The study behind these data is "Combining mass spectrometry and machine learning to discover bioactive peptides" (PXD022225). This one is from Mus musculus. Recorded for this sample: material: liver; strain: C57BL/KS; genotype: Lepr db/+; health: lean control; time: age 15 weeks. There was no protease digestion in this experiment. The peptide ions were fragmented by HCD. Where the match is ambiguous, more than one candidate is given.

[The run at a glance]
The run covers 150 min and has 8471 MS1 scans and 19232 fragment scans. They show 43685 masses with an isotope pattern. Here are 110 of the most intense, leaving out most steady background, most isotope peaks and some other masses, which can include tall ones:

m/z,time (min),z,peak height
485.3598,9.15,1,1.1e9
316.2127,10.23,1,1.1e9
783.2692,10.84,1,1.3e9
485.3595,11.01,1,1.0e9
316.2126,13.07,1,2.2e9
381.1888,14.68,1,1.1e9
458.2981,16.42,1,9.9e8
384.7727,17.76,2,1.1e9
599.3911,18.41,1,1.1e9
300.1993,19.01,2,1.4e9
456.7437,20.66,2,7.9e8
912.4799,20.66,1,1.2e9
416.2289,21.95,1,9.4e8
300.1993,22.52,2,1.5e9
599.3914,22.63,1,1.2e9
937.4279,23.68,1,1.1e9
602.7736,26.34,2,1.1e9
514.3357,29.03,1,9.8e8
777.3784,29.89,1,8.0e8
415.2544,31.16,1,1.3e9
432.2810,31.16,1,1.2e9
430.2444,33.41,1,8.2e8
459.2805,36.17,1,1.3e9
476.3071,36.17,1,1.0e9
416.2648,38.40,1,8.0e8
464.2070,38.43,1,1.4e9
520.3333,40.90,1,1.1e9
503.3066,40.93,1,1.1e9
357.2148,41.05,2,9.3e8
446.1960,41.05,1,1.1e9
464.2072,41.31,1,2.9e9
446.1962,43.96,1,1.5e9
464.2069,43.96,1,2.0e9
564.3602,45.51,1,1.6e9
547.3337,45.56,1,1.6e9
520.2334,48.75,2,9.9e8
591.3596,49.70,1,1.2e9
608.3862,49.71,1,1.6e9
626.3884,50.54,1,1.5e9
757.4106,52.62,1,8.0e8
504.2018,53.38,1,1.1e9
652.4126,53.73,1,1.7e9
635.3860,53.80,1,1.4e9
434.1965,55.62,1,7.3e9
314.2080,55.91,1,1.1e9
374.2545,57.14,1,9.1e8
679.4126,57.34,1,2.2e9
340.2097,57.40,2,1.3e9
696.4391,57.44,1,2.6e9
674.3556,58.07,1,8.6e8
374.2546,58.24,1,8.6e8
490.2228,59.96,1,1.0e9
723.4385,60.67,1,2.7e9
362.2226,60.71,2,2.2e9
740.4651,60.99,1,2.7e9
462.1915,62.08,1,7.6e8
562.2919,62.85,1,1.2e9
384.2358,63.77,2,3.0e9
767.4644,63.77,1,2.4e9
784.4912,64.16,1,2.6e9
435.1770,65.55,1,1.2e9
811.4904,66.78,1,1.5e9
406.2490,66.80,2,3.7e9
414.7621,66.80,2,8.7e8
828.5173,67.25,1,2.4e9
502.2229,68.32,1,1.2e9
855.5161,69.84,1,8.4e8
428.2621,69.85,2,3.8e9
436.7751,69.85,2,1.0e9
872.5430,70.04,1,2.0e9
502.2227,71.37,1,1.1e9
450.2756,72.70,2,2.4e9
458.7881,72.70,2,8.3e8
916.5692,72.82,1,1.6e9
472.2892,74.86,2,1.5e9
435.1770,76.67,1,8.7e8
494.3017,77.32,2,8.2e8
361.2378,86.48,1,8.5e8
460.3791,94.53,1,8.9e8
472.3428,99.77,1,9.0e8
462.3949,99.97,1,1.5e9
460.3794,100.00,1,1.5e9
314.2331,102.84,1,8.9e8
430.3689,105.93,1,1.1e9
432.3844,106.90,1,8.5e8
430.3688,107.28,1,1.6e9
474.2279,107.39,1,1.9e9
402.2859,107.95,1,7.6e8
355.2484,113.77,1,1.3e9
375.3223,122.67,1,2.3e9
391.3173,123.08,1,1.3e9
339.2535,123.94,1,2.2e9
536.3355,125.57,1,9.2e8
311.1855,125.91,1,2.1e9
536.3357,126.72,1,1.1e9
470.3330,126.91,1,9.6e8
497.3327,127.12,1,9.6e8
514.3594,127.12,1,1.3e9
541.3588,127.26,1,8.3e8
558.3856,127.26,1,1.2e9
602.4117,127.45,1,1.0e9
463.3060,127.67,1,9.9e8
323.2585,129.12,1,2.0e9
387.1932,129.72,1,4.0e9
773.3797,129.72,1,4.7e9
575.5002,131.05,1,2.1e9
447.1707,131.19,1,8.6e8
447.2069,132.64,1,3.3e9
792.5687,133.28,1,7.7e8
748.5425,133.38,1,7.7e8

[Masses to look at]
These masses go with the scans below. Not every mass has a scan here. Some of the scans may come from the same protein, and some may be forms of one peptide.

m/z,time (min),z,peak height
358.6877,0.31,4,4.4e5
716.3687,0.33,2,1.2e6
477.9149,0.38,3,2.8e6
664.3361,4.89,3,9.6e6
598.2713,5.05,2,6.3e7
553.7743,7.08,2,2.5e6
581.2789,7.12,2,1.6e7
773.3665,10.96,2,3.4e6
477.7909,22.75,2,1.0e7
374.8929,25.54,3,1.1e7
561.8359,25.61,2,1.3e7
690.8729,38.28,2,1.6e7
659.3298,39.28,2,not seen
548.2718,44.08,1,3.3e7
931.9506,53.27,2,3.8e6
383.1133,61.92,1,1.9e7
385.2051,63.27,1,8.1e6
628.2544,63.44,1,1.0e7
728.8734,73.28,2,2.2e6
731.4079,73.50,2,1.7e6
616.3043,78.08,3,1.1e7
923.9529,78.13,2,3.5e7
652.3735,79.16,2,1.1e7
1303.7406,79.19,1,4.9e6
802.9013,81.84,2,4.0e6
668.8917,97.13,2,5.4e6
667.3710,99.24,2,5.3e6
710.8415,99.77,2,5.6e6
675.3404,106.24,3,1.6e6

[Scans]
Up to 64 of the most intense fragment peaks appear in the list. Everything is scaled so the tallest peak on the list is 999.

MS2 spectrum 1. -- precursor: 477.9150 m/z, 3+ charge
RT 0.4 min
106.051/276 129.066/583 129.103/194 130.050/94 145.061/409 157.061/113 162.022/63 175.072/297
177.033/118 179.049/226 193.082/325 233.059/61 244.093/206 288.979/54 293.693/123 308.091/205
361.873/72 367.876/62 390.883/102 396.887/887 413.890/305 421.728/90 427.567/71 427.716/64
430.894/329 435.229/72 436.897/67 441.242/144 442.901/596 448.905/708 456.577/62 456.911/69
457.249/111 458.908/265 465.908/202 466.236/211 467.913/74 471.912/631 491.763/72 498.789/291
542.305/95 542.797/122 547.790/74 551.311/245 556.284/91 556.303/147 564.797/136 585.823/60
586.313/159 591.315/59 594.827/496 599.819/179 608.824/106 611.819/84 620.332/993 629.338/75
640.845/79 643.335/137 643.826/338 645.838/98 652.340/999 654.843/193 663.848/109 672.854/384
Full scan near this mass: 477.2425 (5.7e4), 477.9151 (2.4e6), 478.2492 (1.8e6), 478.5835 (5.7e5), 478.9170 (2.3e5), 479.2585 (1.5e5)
Peptide: GADSPRNRKEKSS
Confidence in the match: confident, 99%
From: Translocating chain-associated membrane protein 1 (Tram1, Q91V04)
Labelled peaks: 106.05 y1 | 129.07 b2 | 175.07 y2-H2O | 193.08 y2 | 244.09 b3 | 396.89 y10³⁺ | 427.72 b8²⁺ | 435.23 y11³⁺ | 458.91 y12³⁺ | 471.91 precursor-H2O³⁺ | 491.76 b9²⁺ | 542.31 y9-H2O²⁺ | 542.80 y9-NH3²⁺ | 551.31 y9²⁺ | 556.28 b10²⁺ | 585.82 y10-H2O²⁺ | 586.31 y10-NH3²⁺ | 594.83 y10²⁺ | 611.82 b11-NH3²⁺ | 620.33 b11²⁺ | 643.34 y11-H2O²⁺ | 643.83 y11-NH3²⁺ | 652.34 y11²⁺ | 654.84 b12-H2O²⁺ | 663.85 b12²⁺

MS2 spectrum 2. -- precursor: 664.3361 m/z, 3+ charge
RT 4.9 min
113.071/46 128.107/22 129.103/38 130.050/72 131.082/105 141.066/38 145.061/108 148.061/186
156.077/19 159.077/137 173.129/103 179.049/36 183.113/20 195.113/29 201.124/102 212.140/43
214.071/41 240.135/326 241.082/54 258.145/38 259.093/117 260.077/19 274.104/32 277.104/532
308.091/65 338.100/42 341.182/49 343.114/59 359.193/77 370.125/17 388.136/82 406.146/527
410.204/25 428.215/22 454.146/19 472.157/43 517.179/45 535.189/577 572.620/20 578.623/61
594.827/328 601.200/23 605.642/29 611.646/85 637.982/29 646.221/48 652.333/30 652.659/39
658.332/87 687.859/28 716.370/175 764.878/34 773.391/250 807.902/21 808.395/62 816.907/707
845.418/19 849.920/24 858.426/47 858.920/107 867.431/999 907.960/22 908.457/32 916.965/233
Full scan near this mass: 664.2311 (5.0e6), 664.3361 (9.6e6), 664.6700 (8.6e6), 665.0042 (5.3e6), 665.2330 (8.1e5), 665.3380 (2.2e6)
Peptide: GTVTSNGADSPRNRKEKSS
Confidence in the match: probable, 90%
From: Translocating chain-associated membrane protein 1 (Tram1, Q91V04)
Labelled peaks: 131.08 a2 | 141.07 b2-H2O | 159.08 b2 | 173.13 int TV-CO | 183.11 int TV-H2O | 201.12 int TV | 240.14 b3-H2O | 258.15 b3 | 274.10 int ADS | 341.18 b4-H2O | 359.19 b4 | 428.22 b5-H2O | 578.62 y16³⁺ | 594.83 y10²⁺ | 611.65 y17³⁺ | 658.33 precursor-H2O³⁺ | 687.86 y12²⁺ | 716.37 y13²⁺ | 764.88 y14-NH3²⁺ | 773.39 y14²⁺ | 807.90 y15-H2O²⁺ | 808.40 y15-NH3²⁺ | 816.91 y15²⁺ | 858.43 y16-H2O²⁺ | 858.92 y16-NH3²⁺ | 867.43 y16²⁺ | 907.96 y17-H2O²⁺ | 908.46 y17-NH3²⁺ | 916.97 y17²⁺

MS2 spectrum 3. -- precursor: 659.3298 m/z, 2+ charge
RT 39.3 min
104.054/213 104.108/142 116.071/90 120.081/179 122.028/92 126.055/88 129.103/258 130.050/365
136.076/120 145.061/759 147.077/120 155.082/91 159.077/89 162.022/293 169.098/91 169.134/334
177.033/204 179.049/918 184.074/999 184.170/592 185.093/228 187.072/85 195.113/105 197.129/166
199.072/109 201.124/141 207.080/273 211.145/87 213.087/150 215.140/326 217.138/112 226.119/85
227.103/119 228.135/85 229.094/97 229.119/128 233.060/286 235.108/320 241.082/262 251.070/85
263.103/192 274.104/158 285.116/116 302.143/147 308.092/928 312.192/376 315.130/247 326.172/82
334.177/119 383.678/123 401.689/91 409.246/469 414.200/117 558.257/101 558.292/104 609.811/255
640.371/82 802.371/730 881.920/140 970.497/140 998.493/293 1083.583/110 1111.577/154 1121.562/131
Peptide: [Acetyl]-STARTENPVIMG
Confidence in the match: probable, 90%
From: Probable ATP-dependent RNA helicase DDX6 (Ddx6, P54823)
Labelled peaks: 104.05 imm. M | 130.05 b1 | 207.08 y2 | 213.09 b2-H2O | 401.69 b7²⁺ | 802.37 b7 | 970.50 a9 | 998.49 b9 | 1083.58 a10 | 1111.58 b10

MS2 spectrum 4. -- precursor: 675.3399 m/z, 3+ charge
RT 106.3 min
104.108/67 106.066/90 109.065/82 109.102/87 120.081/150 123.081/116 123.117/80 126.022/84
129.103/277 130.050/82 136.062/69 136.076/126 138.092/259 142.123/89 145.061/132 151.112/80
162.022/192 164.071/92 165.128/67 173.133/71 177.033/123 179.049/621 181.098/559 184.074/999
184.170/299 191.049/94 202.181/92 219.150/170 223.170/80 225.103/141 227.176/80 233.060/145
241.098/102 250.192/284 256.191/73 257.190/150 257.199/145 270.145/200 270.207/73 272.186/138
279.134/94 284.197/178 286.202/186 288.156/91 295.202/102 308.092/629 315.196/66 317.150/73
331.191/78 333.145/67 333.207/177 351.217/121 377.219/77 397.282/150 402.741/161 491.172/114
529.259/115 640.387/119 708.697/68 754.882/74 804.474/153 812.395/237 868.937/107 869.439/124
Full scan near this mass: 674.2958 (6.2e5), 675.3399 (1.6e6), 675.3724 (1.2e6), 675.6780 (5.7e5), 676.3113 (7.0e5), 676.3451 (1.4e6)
Peptide: SSLLDDMTKNDPFKARVS
Confidence in the match: possible, 60%
Not ruled out: none of these - possible, 40%
From: Zyxin (Zyx, Q62523), if the peptide is right
Labelled peaks: 120.08 imm. F | 270.15 b3-H2O | 288.16 b3 | 402.74 y7²⁺ | 754.88 y13²⁺ | 804.47 y7 | 812.40 y14²⁺ | 868.94 y15²⁺ | 869.44 y15²⁺ 13C

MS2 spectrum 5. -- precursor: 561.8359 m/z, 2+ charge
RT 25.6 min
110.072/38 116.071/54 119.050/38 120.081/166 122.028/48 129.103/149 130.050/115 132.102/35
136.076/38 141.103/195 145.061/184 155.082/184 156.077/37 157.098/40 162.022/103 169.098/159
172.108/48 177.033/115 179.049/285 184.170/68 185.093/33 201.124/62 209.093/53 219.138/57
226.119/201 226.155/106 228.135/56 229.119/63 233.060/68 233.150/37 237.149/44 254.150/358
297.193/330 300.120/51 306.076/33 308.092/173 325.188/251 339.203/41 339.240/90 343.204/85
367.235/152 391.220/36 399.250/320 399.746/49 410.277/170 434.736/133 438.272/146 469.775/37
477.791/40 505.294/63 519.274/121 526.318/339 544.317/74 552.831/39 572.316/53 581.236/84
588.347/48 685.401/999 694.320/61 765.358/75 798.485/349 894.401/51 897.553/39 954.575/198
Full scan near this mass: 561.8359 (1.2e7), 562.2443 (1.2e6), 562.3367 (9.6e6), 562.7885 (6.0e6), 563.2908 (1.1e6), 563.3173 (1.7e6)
Peptide: APGVLPGKRDL
Confidence in the match: confident, 99%
From: Transport and Golgi organization protein 1 homolog (Mia3, Q8BI84)
Labelled peaks: 129.10 int GV-CO | 132.10 y1 | 141.10 a2 | 155.08 int PG | 157.10 int GV | 169.10 b2 | 226.12 b3 | 229.12 y2-H2O | 254.15 int PGV | 297.19 a4 | 325.19 b4 | 343.20 y6²⁺ | 367.24 int PGVL | 399.75 y7²⁺ | 410.28 a5 | 438.27 b5 | 477.79 y9²⁺ | 526.32 y10²⁺ | 552.83 precursor-H2O²⁺ | 588.35 y5 | 685.40 y6 | 798.49 y7 | 897.55 y8 | 954.58 y9

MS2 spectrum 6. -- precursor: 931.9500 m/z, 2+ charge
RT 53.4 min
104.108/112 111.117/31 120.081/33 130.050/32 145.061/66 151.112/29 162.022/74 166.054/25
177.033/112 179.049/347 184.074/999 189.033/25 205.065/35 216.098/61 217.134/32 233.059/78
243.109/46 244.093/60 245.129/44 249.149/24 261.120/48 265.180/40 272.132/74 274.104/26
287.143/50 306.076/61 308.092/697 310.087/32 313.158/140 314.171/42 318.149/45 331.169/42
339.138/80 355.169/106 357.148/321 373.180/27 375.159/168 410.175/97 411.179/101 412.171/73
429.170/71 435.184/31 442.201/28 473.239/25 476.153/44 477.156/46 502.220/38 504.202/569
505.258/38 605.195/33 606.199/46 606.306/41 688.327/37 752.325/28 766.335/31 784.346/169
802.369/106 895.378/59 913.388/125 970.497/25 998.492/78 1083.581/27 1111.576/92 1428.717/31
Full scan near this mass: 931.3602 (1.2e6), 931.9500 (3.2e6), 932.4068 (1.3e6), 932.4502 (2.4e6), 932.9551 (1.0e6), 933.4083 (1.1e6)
Against scan 3, the neutral mass is about 545.24 Da heavier. Recurring here: scan 3's b1, b7, b9 and b10. Moved by the same mass: scan 3's y2 to 752.33 (y7 here).
Peptide: [Acetyl]-STARTENPVIM[Oxidation]GLSSQN
Confidence in the match: probable, 90%
From: Probable ATP-dependent RNA helicase DDX6 (Ddx6, P54823)
Labelled peaks: 130.05 b1 | 243.11 y2-H2O | 244.09 y2-NH3 | 261.12 y2 | 435.18 y4 | 688.33 b6 | 752.33 y7 | 802.37 b7 | 970.50 a9 | 998.49 b9 | 1083.58 a10 | 1111.58 b10 | 1428.72 b13

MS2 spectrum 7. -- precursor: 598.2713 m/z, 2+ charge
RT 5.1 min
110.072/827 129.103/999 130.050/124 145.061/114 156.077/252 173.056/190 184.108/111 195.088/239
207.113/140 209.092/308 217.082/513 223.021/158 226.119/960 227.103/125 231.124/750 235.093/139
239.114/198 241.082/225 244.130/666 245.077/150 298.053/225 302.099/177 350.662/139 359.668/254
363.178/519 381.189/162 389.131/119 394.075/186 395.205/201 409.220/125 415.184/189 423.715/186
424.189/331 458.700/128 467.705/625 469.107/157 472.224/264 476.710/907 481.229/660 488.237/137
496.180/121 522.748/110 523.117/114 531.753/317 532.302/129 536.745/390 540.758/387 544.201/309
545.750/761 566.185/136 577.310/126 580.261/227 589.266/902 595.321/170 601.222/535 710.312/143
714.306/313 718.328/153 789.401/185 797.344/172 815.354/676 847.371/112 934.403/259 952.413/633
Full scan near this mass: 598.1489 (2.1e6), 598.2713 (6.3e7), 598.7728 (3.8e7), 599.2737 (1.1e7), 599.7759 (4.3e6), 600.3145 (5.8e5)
Peptide: DKHTLGHGDES
Confidence in the match: confident, 99%
From: Ferritin heavy chain (Fth1, P09528)
Labelled peaks: 110.07 imm. H | 145.06 int GD-CO | 173.06 int GD | 195.09 int GH | 217.08 y2-H2O | 226.12 b2-H2O | 227.10 b2-NH3 | 235.09 y2 | 239.11 int HT | 244.13 b2 | 245.08 int DE | 302.10 int GDE | 363.18 b3-H2O | 381.19 b3 | 389.13 y4-H2O | 395.21 b7²⁺ | 409.22 int HTLG | 423.72 b8²⁺ | 467.71 y9-H2O²⁺ | 472.22 b9-H2O²⁺ | 476.71 y9²⁺ | 481.23 b9²⁺ | 531.75 y10-H2O²⁺ | 536.75 b10-H2O²⁺ | 540.76 y10²⁺ | 544.20 y5 | 545.75 b10²⁺ | 577.31 b5-H2O | 589.27 precursor-H2O²⁺ | 595.32 b5 | 601.22 y6 | 714.31 y7 | 789.40 b7 | 797.34 y8-H2O | 815.35 y8 | 934.40 y9-H2O | 952.41 y9

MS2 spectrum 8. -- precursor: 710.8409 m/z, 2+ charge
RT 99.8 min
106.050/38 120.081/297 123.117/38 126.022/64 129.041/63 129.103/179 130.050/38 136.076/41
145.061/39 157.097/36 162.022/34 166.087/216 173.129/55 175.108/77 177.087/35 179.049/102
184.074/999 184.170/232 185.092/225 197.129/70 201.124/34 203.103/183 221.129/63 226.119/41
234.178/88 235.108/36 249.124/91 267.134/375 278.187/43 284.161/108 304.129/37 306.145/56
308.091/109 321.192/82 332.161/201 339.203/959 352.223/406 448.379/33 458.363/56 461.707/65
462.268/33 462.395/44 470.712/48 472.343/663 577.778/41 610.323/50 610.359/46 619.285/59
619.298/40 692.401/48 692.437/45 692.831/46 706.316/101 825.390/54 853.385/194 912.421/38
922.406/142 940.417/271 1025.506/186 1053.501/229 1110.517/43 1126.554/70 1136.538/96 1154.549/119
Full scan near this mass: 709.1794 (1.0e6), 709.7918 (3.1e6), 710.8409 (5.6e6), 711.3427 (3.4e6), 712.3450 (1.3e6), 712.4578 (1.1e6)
Peptide: [Acetyl]-AERGYSFSLTTF
Confidence in the match: confident, 99%
From: Proteasome subunit alpha type-2 (Psma2, P49722)
Labelled peaks: 120.08 imm. F | 136.08 imm. Y | 166.09 y1 | 249.12 y2-H2O | 267.13 y2 | 461.71 b8-H2O²⁺ | 470.71 b8²⁺ | 577.78 b10²⁺ | 619.29 b5 | 619.30 b11-H2O²⁺ | 706.32 b6 | 825.39 a7 | 853.39 b7 | 912.42 a8 | 922.41 b8-H2O | 940.42 b8 | 1025.51 a9 | 1053.50 b9 | 1126.55 a10 | 1136.54 b10-H2O | 1154.55 b10

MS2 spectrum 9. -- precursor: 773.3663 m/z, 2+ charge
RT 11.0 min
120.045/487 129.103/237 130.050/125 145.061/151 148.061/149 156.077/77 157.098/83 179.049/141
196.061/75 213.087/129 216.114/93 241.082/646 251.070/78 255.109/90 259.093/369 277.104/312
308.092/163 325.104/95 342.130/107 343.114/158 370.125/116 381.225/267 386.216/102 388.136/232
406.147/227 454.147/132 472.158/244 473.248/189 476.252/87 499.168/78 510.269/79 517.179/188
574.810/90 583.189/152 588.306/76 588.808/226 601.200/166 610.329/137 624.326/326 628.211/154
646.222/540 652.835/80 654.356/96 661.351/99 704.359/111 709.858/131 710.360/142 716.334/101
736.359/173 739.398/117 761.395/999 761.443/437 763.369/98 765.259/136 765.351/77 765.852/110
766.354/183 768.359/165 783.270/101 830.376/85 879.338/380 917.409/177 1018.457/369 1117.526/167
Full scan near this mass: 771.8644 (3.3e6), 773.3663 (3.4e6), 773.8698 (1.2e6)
Peptide: GVNGTVTSNGADSPRN
Confidence in the match: probable, 90%
From: Translocating chain-associated membrane protein 1 (Tram1, Q91V04)
Labelled peaks: 129.10 a2 | 157.10 b2 | 386.22 y3 | 473.25 y4 | 510.27 b6-H2O | 716.33 y7 | 830.38 y8 | 917.41 y9 | 1018.46 y10 | 1117.53 y11

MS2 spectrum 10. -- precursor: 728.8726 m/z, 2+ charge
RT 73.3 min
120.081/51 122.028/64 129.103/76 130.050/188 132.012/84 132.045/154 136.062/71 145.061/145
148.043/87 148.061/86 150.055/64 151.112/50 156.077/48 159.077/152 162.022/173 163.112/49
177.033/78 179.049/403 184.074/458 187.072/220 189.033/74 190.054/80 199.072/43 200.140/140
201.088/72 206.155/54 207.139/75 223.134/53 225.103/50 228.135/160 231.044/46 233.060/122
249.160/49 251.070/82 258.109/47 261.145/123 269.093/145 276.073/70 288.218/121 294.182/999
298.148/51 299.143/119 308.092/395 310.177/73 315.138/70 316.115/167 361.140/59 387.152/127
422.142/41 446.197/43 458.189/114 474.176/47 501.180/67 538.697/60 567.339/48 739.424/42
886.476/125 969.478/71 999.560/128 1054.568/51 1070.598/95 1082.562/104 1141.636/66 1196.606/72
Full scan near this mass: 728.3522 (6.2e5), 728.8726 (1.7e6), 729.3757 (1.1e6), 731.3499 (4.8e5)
Peptide: DAEAAINRQINLE
Confidence in the match: confident, 99%
From: Ferritin heavy chain (Fth1, P09528)
Labelled peaks: 130.05 y1-H2O | 148.06 y1 | 159.08 a2 | 187.07 b2 | 261.15 y2 | 316.12 b3 | 387.15 b4 | 458.19 b5 | 886.48 y7 | 969.48 b9 | 999.56 y8 | 1054.57 a10 | 1070.60 y9 | 1082.56 b10 | 1141.64 y10 | 1196.61 b11

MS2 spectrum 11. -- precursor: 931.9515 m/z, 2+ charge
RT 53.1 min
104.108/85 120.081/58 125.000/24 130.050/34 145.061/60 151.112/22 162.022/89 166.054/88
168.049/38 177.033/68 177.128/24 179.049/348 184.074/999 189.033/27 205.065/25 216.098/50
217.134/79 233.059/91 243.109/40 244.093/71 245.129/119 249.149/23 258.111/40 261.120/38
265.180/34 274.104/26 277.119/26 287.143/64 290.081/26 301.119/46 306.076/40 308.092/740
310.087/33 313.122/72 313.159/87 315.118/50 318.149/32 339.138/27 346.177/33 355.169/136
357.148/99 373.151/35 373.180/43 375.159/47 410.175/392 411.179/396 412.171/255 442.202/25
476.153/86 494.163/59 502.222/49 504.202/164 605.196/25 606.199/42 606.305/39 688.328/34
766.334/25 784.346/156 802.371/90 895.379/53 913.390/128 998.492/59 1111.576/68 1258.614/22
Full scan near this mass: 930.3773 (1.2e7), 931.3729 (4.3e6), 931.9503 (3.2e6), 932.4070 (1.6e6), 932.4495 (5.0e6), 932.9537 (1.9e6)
The same precursor as scan 6 and at about the same time. Shared peaks include scan 6's b1, b6, b7, b9, b10 and y2.
Peptide: [Acetyl]-STARTENPVIM[Oxidation]GLSSQN
Confidence in the match: probable, 90%
From: Probable ATP-dependent RNA helicase DDX6 (Ddx6, P54823)
Labelled peaks: 130.05 b1 | 243.11 y2-H2O | 244.09 y2-NH3 | 261.12 y2 | 688.33 b6 | 802.37 b7 | 998.49 b9 | 1111.58 b10 | 1258.61 b11

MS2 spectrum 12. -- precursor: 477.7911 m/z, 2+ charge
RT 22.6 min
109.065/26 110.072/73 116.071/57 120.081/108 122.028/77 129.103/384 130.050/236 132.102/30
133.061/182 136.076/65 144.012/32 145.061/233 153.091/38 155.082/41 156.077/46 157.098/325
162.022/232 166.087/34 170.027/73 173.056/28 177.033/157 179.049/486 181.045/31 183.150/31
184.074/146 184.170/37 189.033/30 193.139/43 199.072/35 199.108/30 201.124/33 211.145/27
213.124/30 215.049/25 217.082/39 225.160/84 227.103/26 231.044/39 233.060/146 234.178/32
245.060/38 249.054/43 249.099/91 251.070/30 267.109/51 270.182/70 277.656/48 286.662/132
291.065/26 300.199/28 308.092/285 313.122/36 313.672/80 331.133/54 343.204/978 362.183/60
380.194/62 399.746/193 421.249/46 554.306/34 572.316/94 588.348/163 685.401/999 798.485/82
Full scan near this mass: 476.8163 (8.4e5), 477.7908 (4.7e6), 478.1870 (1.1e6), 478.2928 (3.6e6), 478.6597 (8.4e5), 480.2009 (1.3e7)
Against scan 5, the neutral mass is about 168.09 Da lighter. Recurring here: scan 5's y1, y5, y6, y6²⁺, y7 and y7²⁺. Shifted by that mass: scan 5's b4 to 157.10 (b2 here), b5 to 270.18 (b3 here).
Peptide: GVLPGKRDL
Confidence in the match: probable, 85%
Not ruled out: none of these - unlikely, 15%
From: Transport and Golgi organization protein 1 homolog (Mia3, Q8BI84)
Labelled peaks: 129.10 a2 | 132.10 y1 | 155.08 int PG | 157.10 b2 | 183.15 int LP-CO | 211.15 int LP | 270.18 b3 | 343.20 y6²⁺ | 399.75 y7²⁺ | 554.31 int PGKRD | 588.35 y5 | 685.40 y6 | 798.49 y7

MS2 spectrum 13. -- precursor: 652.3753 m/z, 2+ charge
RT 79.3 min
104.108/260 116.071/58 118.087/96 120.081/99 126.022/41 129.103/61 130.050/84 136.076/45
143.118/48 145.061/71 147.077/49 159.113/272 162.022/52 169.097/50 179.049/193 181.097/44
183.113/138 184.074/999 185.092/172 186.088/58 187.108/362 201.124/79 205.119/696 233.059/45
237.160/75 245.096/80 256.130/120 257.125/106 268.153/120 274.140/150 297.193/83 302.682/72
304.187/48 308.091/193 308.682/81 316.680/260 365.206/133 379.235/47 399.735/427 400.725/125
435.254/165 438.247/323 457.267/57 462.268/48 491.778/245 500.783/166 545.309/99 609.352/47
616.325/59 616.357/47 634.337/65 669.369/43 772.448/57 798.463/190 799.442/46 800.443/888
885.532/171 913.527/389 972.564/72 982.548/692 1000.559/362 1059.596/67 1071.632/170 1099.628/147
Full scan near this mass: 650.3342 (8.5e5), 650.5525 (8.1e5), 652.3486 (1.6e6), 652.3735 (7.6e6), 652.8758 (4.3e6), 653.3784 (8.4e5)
Peptide: [Acetyl]-AAPRPPPAISVSV
Confidence in the match: confident, 99%
From: Zyxin (Zyx, Q62523)
Labelled peaks: 118.09 y1 | 169.10 int AP | 183.11 int IS-H2O | 185.09 b2 | 187.11 y2-H2O | 201.12 int IS | 205.12 y2 | 256.13 int SVS-H2O | 274.14 int SVS | 304.19 y3 | 316.68 b6²⁺ | 365.21 b7²⁺ | 379.24 int PPAI | 400.73 b8²⁺ | 438.25 b4 | 457.27 b9²⁺ | 491.78 b10-H2O²⁺ | 500.78 b10²⁺ | 616.36 int PRPPPA | 772.45 a8 | 800.44 b8 | 885.53 a9 | 913.53 b9 | 972.56 a10 | 982.55 b10-H2O | 1000.56 b10 | 1071.63 a11 | 1099.63 b11

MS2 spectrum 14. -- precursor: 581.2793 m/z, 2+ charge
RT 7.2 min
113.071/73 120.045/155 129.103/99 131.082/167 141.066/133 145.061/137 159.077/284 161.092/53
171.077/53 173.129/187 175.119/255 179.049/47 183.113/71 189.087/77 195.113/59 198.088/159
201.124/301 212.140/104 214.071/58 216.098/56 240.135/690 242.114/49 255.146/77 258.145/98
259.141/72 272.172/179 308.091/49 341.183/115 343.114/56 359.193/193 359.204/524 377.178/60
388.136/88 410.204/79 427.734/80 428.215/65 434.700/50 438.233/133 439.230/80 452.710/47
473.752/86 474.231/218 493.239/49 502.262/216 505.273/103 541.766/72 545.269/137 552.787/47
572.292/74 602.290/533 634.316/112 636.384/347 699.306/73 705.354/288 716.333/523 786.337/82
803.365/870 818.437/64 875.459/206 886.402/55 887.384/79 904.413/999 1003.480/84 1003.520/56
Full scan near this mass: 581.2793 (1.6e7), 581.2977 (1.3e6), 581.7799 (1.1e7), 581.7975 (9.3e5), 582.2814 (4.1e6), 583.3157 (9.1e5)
Compared with scan 2, this peptide measures about 829.44 Da lighter. The peaks in common include scan 2's b2, b3 and b4. Shifted by that mass, divided by the ion's charge: that scan's y16²⁺ to 452.71 (y9²⁺ here).
Peptide: GTVTSNGADSPR
Confidence in the match: confident, 99%
From: Translocating chain-associated membrane protein 1 (Tram1, Q91V04)
Labelled peaks: 131.08 a2 | 141.07 b2-H2O | 159.08 b2 | 161.09 int TS-CO | 171.08 int TS-H2O | 173.13 int TV-CO | 175.12 y1 | 183.11 int TV-H2O | 189.09 int TS | 201.12 int TV | 240.14 b3-H2O | 255.15 y2-NH3 | 258.15 b3 | 272.17 y2 | 341.18 b4-H2O | 359.19 b4 | 359.20 y3 | 428.22 b5-H2O | 452.71 y9²⁺ | 474.23 y4 | 493.24 y10-H2O²⁺ | 545.27 y5 | 602.29 y6 | 699.31 y7-NH3 | 716.33 y7 | 886.40 y9-H2O | 887.38 y9-NH3 | 904.41 y9 | 1003.48 y10

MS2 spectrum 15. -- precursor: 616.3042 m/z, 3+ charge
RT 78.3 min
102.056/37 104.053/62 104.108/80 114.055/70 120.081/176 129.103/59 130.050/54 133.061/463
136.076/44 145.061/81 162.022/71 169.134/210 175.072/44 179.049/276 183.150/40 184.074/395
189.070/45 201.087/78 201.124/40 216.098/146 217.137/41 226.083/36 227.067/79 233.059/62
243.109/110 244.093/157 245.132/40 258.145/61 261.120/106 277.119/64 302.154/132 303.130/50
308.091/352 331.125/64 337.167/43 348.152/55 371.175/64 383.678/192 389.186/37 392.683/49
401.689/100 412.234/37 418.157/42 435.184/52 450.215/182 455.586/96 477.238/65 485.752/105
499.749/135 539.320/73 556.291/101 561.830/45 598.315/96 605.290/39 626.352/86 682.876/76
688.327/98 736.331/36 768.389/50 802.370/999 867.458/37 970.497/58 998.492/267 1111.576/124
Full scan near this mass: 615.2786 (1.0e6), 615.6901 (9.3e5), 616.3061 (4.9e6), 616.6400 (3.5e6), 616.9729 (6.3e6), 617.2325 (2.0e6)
Relative to scan 6, this peptide measures about 15.99 Da lighter. The peaks in common include scan 6's b1, b6, b7, b9, b10, y2 and y4. Moved by the same mass: scan 6's y7 to 736.33.
Peptide: [Acetyl]-STARTENPVIMGLSSQN
Confidence in the match: confident, 99%
From: Probable ATP-dependent RNA helicase DDX6 (Ddx6, P54823)
Labelled peaks: 102.06 a1 | 104.05 imm. M | 130.05 b1 | 133.06 y1 | 175.07 int SS | 189.07 int MG | 201.12 int LS | 216.10 int SQ | 217.14 int IM-CO | 243.11 y2-H2O | 244.09 y2-NH3 | 245.13 int IM | 258.15 int GLS | 261.12 y2 | 302.15 int IMG | 303.13 int SSQ | 331.13 y3-NH3 | 348.15 y3 | 389.19 int MGLS | 392.68 b7-H2O²⁺ | 401.69 b7²⁺ | 418.16 y4-NH3 | 435.18 y4 | 450.22 b8²⁺ | 499.75 b9²⁺ | 556.29 b10²⁺ | 605.29 y6 | 688.33 b6 | 736.33 y7 | 802.37 b7 | 970.50 a9 | 998.49 b9 | 1111.58 b10

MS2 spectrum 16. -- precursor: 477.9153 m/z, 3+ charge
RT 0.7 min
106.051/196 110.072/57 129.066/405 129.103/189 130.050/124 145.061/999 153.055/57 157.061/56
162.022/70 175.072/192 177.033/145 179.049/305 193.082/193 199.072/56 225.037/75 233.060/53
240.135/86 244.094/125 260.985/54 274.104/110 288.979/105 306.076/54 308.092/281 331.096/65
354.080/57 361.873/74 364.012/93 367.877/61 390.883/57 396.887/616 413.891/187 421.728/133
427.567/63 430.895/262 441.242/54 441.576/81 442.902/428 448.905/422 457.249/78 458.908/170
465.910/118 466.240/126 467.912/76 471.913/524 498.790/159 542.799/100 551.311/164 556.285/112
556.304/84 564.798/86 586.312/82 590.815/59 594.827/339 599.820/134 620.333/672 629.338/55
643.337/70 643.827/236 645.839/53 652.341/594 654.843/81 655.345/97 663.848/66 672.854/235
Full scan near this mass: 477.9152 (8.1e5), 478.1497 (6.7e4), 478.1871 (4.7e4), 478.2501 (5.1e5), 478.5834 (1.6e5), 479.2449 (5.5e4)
Same precursor as scan 1 and at about the same time. The peaks in common include that scan's b12²⁺, y1, y2, y9²⁺, y10²⁺, y10³⁺, y11²⁺ and y12³⁺.
Peptide: GADSPRNRKEKSS
Confidence in the match: confident, 99%
From: Translocating chain-associated membrane protein 1 (Tram1, Q91V04)
Labelled peaks: 106.05 y1 | 129.07 b2 | 175.07 y2-H2O | 193.08 y2 | 244.09 b3 | 274.10 int ADS | 396.89 y10³⁺ | 458.91 y12³⁺ | 471.91 precursor-H2O³⁺ | 542.80 y9-NH3²⁺ | 551.31 y9²⁺ | 556.29 b10²⁺ | 586.31 y10-NH3²⁺ | 594.83 y10²⁺ | 620.33 b11²⁺ | 643.34 y11-H2O²⁺ | 643.83 y11-NH3²⁺ | 652.34 y11²⁺ | 654.84 b12-H2O²⁺ | 655.35 b12-H2O²⁺ 13C | 663.85 b12²⁺

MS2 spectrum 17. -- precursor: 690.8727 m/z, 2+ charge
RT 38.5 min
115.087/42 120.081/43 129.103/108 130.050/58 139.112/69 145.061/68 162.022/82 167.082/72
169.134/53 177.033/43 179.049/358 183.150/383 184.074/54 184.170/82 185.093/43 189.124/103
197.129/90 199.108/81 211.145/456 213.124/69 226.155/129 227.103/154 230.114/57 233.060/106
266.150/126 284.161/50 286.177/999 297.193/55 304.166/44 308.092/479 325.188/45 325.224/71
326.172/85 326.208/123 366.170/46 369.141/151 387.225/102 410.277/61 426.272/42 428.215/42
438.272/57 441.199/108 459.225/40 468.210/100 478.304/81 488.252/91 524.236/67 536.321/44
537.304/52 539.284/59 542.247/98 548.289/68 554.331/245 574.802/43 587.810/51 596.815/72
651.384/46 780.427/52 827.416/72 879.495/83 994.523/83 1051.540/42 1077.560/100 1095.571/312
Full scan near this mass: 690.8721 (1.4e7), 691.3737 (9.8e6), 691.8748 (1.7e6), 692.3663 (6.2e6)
Peptide: PKVTQPEVDTPLG
Confidence in the match: confident, 99%
From: Carboxylesterase 3A (Ces3a, Q63880)
Labelled peaks: 189.12 y2 | 226.16 b2 | 286.18 y3 | 325.22 b3 | 326.17 int PEV | 387.23 y4 | 426.27 b4 | 441.20 int PEVD | 536.32 b5-H2O | 537.30 b5-NH3 | 539.28 b10-H2O²⁺ | 542.25 int PEVDT | 548.29 b10²⁺ | 554.33 b5 | 587.81 b11-H2O²⁺ | 596.82 b11²⁺ | 651.38 b6 | 780.43 b7 | 827.42 y8 | 879.50 b8 | 994.52 b9 | 1077.56 b10-H2O | 1095.57 b10

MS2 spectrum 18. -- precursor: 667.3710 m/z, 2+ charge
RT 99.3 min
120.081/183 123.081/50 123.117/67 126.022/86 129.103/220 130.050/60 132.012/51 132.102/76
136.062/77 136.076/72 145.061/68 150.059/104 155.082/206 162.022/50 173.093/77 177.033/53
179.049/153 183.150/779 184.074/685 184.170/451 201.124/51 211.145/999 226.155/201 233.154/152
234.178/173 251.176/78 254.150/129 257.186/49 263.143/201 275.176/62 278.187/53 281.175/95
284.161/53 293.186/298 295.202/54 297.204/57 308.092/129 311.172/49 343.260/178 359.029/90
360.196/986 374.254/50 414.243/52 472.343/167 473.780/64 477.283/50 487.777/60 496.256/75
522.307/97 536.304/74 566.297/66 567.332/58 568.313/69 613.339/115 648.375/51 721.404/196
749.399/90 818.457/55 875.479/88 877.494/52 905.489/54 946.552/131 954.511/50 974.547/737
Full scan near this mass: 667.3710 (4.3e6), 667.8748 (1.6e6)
Peptide: PKGPPPFPGVPLM
Confidence in the match: confident, 99%
From: Transport and Golgi organization protein 1 homolog (Mia3, Q8BI84)
Labelled peaks: 120.08 imm. F | 150.06 y1 | 226.16 b2 | 254.15 int PGV | 263.14 y2 | 360.20 y3 | 477.28 b5 | 487.78 b10²⁺ | 496.26 int PPFPG | 536.30 b11²⁺ | 613.34 y6 | 721.40 b7 | 818.46 b8 | 875.48 b9 | 946.55 a10 | 954.51 y9 | 974.55 b10

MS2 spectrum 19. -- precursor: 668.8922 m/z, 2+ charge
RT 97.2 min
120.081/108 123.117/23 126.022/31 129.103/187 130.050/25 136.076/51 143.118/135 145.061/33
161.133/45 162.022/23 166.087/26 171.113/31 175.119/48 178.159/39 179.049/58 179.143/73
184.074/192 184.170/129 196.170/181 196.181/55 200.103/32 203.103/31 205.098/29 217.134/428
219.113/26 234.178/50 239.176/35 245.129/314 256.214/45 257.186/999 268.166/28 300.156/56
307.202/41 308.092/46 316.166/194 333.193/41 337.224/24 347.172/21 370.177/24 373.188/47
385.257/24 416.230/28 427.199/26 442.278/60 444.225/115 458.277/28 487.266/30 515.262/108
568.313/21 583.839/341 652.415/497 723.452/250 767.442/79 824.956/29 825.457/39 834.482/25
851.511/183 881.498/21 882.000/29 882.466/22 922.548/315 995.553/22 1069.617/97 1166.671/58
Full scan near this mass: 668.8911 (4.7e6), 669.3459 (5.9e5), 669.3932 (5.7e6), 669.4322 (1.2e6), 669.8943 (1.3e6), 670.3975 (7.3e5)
Peptide: GIPFAQAPLGPLR
Confidence in the match: confident, 99%
From: Carboxylesterase 3A (Ces3a, Q63880)
Labelled peaks: 120.08 imm. F | 143.12 a2 | 171.11 b2 | 175.12 y1 | 268.17 b3 | 316.17 int PFA | 347.17 int FAQ | 385.26 y3 | 442.28 y4 | 444.23 int PFAQ | 515.26 int PFAQA | 583.84 y11²⁺ | 652.42 y6 | 723.45 y7 | 834.48 y8-NH3 | 851.51 y8 | 922.55 y9 | 1069.62 y10 | 1166.67 y11

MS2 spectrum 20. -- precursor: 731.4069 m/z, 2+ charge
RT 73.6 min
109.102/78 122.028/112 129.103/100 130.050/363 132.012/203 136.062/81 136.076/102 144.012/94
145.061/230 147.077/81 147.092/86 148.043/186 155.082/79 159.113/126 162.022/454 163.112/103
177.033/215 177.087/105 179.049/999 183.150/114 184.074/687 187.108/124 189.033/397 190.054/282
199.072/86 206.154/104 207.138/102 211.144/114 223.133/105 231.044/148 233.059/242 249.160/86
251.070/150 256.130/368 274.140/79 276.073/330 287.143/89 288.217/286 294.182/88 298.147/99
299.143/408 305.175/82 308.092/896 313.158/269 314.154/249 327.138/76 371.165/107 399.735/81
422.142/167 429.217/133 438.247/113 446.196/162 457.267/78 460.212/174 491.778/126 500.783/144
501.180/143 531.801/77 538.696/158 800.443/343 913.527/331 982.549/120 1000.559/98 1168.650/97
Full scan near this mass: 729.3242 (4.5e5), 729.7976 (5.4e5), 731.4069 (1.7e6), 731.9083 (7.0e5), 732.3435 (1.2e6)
Relative to scan 13, this peptide measures about 158.06 Da heavier. The peaks in common include scan 13's b4, b8, b9, b9²⁺, b10 and b10²⁺.
Peptide: [Acetyl]-AAPRPPPAISVSVSA
Confidence in the match: probable, 90%
From: Zyxin (Zyx, Q62523)
Labelled peaks: 177.09 y2 | 438.25 b4 | 457.27 b9²⁺ | 491.78 b10-H2O²⁺ | 500.78 b10²⁺ | 800.44 b8 | 913.53 b9 | 982.55 b10-H2O | 1000.56 b10 | 1168.65 b12-H2O

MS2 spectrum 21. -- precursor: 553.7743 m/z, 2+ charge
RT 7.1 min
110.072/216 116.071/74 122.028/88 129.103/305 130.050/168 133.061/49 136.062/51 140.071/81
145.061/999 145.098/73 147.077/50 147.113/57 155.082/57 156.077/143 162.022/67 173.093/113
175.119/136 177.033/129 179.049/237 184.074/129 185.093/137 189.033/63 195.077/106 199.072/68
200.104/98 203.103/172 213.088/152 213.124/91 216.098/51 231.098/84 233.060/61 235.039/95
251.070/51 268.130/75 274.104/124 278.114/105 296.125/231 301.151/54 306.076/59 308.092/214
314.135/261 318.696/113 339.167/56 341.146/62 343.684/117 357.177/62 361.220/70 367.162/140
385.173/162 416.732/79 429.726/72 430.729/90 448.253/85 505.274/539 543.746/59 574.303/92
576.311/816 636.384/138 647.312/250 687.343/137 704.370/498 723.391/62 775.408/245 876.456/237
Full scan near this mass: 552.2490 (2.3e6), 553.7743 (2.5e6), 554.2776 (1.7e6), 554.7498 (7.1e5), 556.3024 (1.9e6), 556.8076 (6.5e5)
Peptide: ETTAQAGSSVR
Confidence in the match: confident, 99%
From: Carboxylesterase 3A (Ces3a, Q63880)
Labelled peaks: 175.12 y1 | 203.10 a2 | 213.09 b2-H2O | 216.10 int AGS | 231.10 b2 | 301.15 int TAQ | 314.14 b3-H2O | 343.68 y7-H2O²⁺ | 361.22 y3 | 385.17 b4-H2O | 429.73 y9-H2O²⁺ | 448.25 y4 | 505.27 y5 | 576.31 y6 | 687.34 y7-NH3 | 704.37 y7 | 775.41 y8 | 876.46 y9

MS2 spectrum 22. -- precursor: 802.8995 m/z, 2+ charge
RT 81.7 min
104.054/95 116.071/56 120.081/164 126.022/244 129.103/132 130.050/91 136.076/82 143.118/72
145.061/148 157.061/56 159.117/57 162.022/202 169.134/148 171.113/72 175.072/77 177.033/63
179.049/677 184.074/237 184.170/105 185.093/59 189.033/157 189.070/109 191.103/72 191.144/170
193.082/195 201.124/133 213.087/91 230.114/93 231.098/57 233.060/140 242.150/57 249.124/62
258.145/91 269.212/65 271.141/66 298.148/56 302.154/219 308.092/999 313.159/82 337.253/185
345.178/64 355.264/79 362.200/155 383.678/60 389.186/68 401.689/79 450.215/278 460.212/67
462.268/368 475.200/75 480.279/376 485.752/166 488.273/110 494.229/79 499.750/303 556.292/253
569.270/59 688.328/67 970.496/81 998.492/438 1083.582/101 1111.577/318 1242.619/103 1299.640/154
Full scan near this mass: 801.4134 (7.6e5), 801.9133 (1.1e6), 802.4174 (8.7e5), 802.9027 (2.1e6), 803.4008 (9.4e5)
Compared with scan 15, the neutral mass is about 242.11 Da lighter. Shared peaks include that scan's b1, b6, b7²⁺, b8²⁺, b9, b9²⁺, b10 and b10²⁺. Moved by the same mass: scan 15's y4 to 193.08 (y2 here), y7 to 494.23 (y5 here).
Peptide: [Acetyl]-STARTENPVIMGLSS
Confidence in the match: confident, 99%
From: Probable ATP-dependent RNA helicase DDX6 (Ddx6, P54823)
Labelled peaks: 104.05 imm. M | 130.05 b1 | 175.07 y2-H2O | 193.08 y2 | 213.09 b2-H2O | 231.10 b2 | 258.15 int GLS | 302.15 int IMG | 345.18 y4-H2O | 389.19 int MGLS | 401.69 b7²⁺ | 450.22 b8²⁺ | 494.23 y5 | 499.75 b9²⁺ | 556.29 b10²⁺ | 688.33 b6 | 970.50 a9 | 998.49 b9 | 1083.58 a10 | 1111.58 b10 | 1242.62 b11 | 1299.64 b12

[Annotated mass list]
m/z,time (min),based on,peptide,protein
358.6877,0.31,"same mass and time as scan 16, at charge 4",GADSPRNRKEKSS,Tram1
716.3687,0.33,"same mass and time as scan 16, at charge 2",GADSPRNRKEKSS,Tram1
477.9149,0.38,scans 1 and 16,GADSPRNRKEKSS,Tram1
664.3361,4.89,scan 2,GTVTSNGADSPRNRKEKSS,Tram1
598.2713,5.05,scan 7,DKHTLGHGDES,Fth1
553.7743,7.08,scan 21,ETTAQAGSSVR,Ces3a
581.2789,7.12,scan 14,GTVTSNGADSPR,Tram1
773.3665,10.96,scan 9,GVNGTVTSNGADSPRN,Tram1
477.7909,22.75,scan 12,GVLPGKRDL,Mia3
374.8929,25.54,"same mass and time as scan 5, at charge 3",APGVLPGKRDL,Mia3
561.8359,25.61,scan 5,APGVLPGKRDL,Mia3
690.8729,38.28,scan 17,PKVTQPEVDTPLG,Ces3a
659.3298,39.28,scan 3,[Acetyl]-STARTENPVIMG,Ddx6
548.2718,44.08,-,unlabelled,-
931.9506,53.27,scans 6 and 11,[Acetyl]-STARTENPVIM[Oxidation]GLSSQN,Ddx6
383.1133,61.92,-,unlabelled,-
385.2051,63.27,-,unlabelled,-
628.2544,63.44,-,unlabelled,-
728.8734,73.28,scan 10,DAEAAINRQINLE,Fth1
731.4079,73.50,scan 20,[Acetyl]-AAPRPPPAISVSVSA,Zyx
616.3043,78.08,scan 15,[Acetyl]-STARTENPVIMGLSSQN,Ddx6
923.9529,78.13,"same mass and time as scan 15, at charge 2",[Acetyl]-STARTENPVIMGLSSQN,Ddx6
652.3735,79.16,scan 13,[Acetyl]-AAPRPPPAISVSV,Zyx
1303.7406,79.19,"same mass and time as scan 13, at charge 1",[Acetyl]-AAPRPPPAISVSV,Zyx
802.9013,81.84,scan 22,[Acetyl]-STARTENPVIMGLSS,Ddx6
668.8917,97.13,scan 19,GIPFAQAPLGPLR,Ces3a
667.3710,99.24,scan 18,PKGPPPFPGVPLM,Mia3
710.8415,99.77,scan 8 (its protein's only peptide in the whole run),[Acetyl]-AERGYSFSLTTF,Psma2 (rests on one peptide)
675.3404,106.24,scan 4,SSLLDDMTKNDPFKARVS (uncertain),"Zyx, if the peptide is right"

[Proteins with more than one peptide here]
- Scans 1, 2, 9, 14 and 16: 4 peptides of Translocating chain-associated membrane protein 1 (Tram1, Q91V04). These scans cover residues 353-374 of its 374 residues.
- Scans 3, 6, 11, 15 and 22: 3 peptides of Probable ATP-dependent RNA helicase DDX6 (Ddx6, P54823). These scans cover residues 2-18 of its 483 residues.
- Scans 5, 12 and 18: 3 peptides of Transport and Golgi organization protein 1 homolog (Mia3, Q8BI84). These scans cover residues 1784-1796 and 1840-1850 of its 1930 residues.
- Scans 7 and 10: 2 peptides of Ferritin heavy chain (Fth1, P09528). These scans cover residues 16-28 and 172-182 of its 182 residues.
- Scans 13 and 20: 2 peptides of Zyxin (Zyx, Q62523). These scans cover residues 2-16 of its 564 residues. Scan 4 may belong here too.
- Scans 17, 19 and 21: 3 peptides of Carboxylesterase 3A (Ces3a, Q63880). These scans cover residues 5-15, 32-44 and 65-77 of its 571 residues.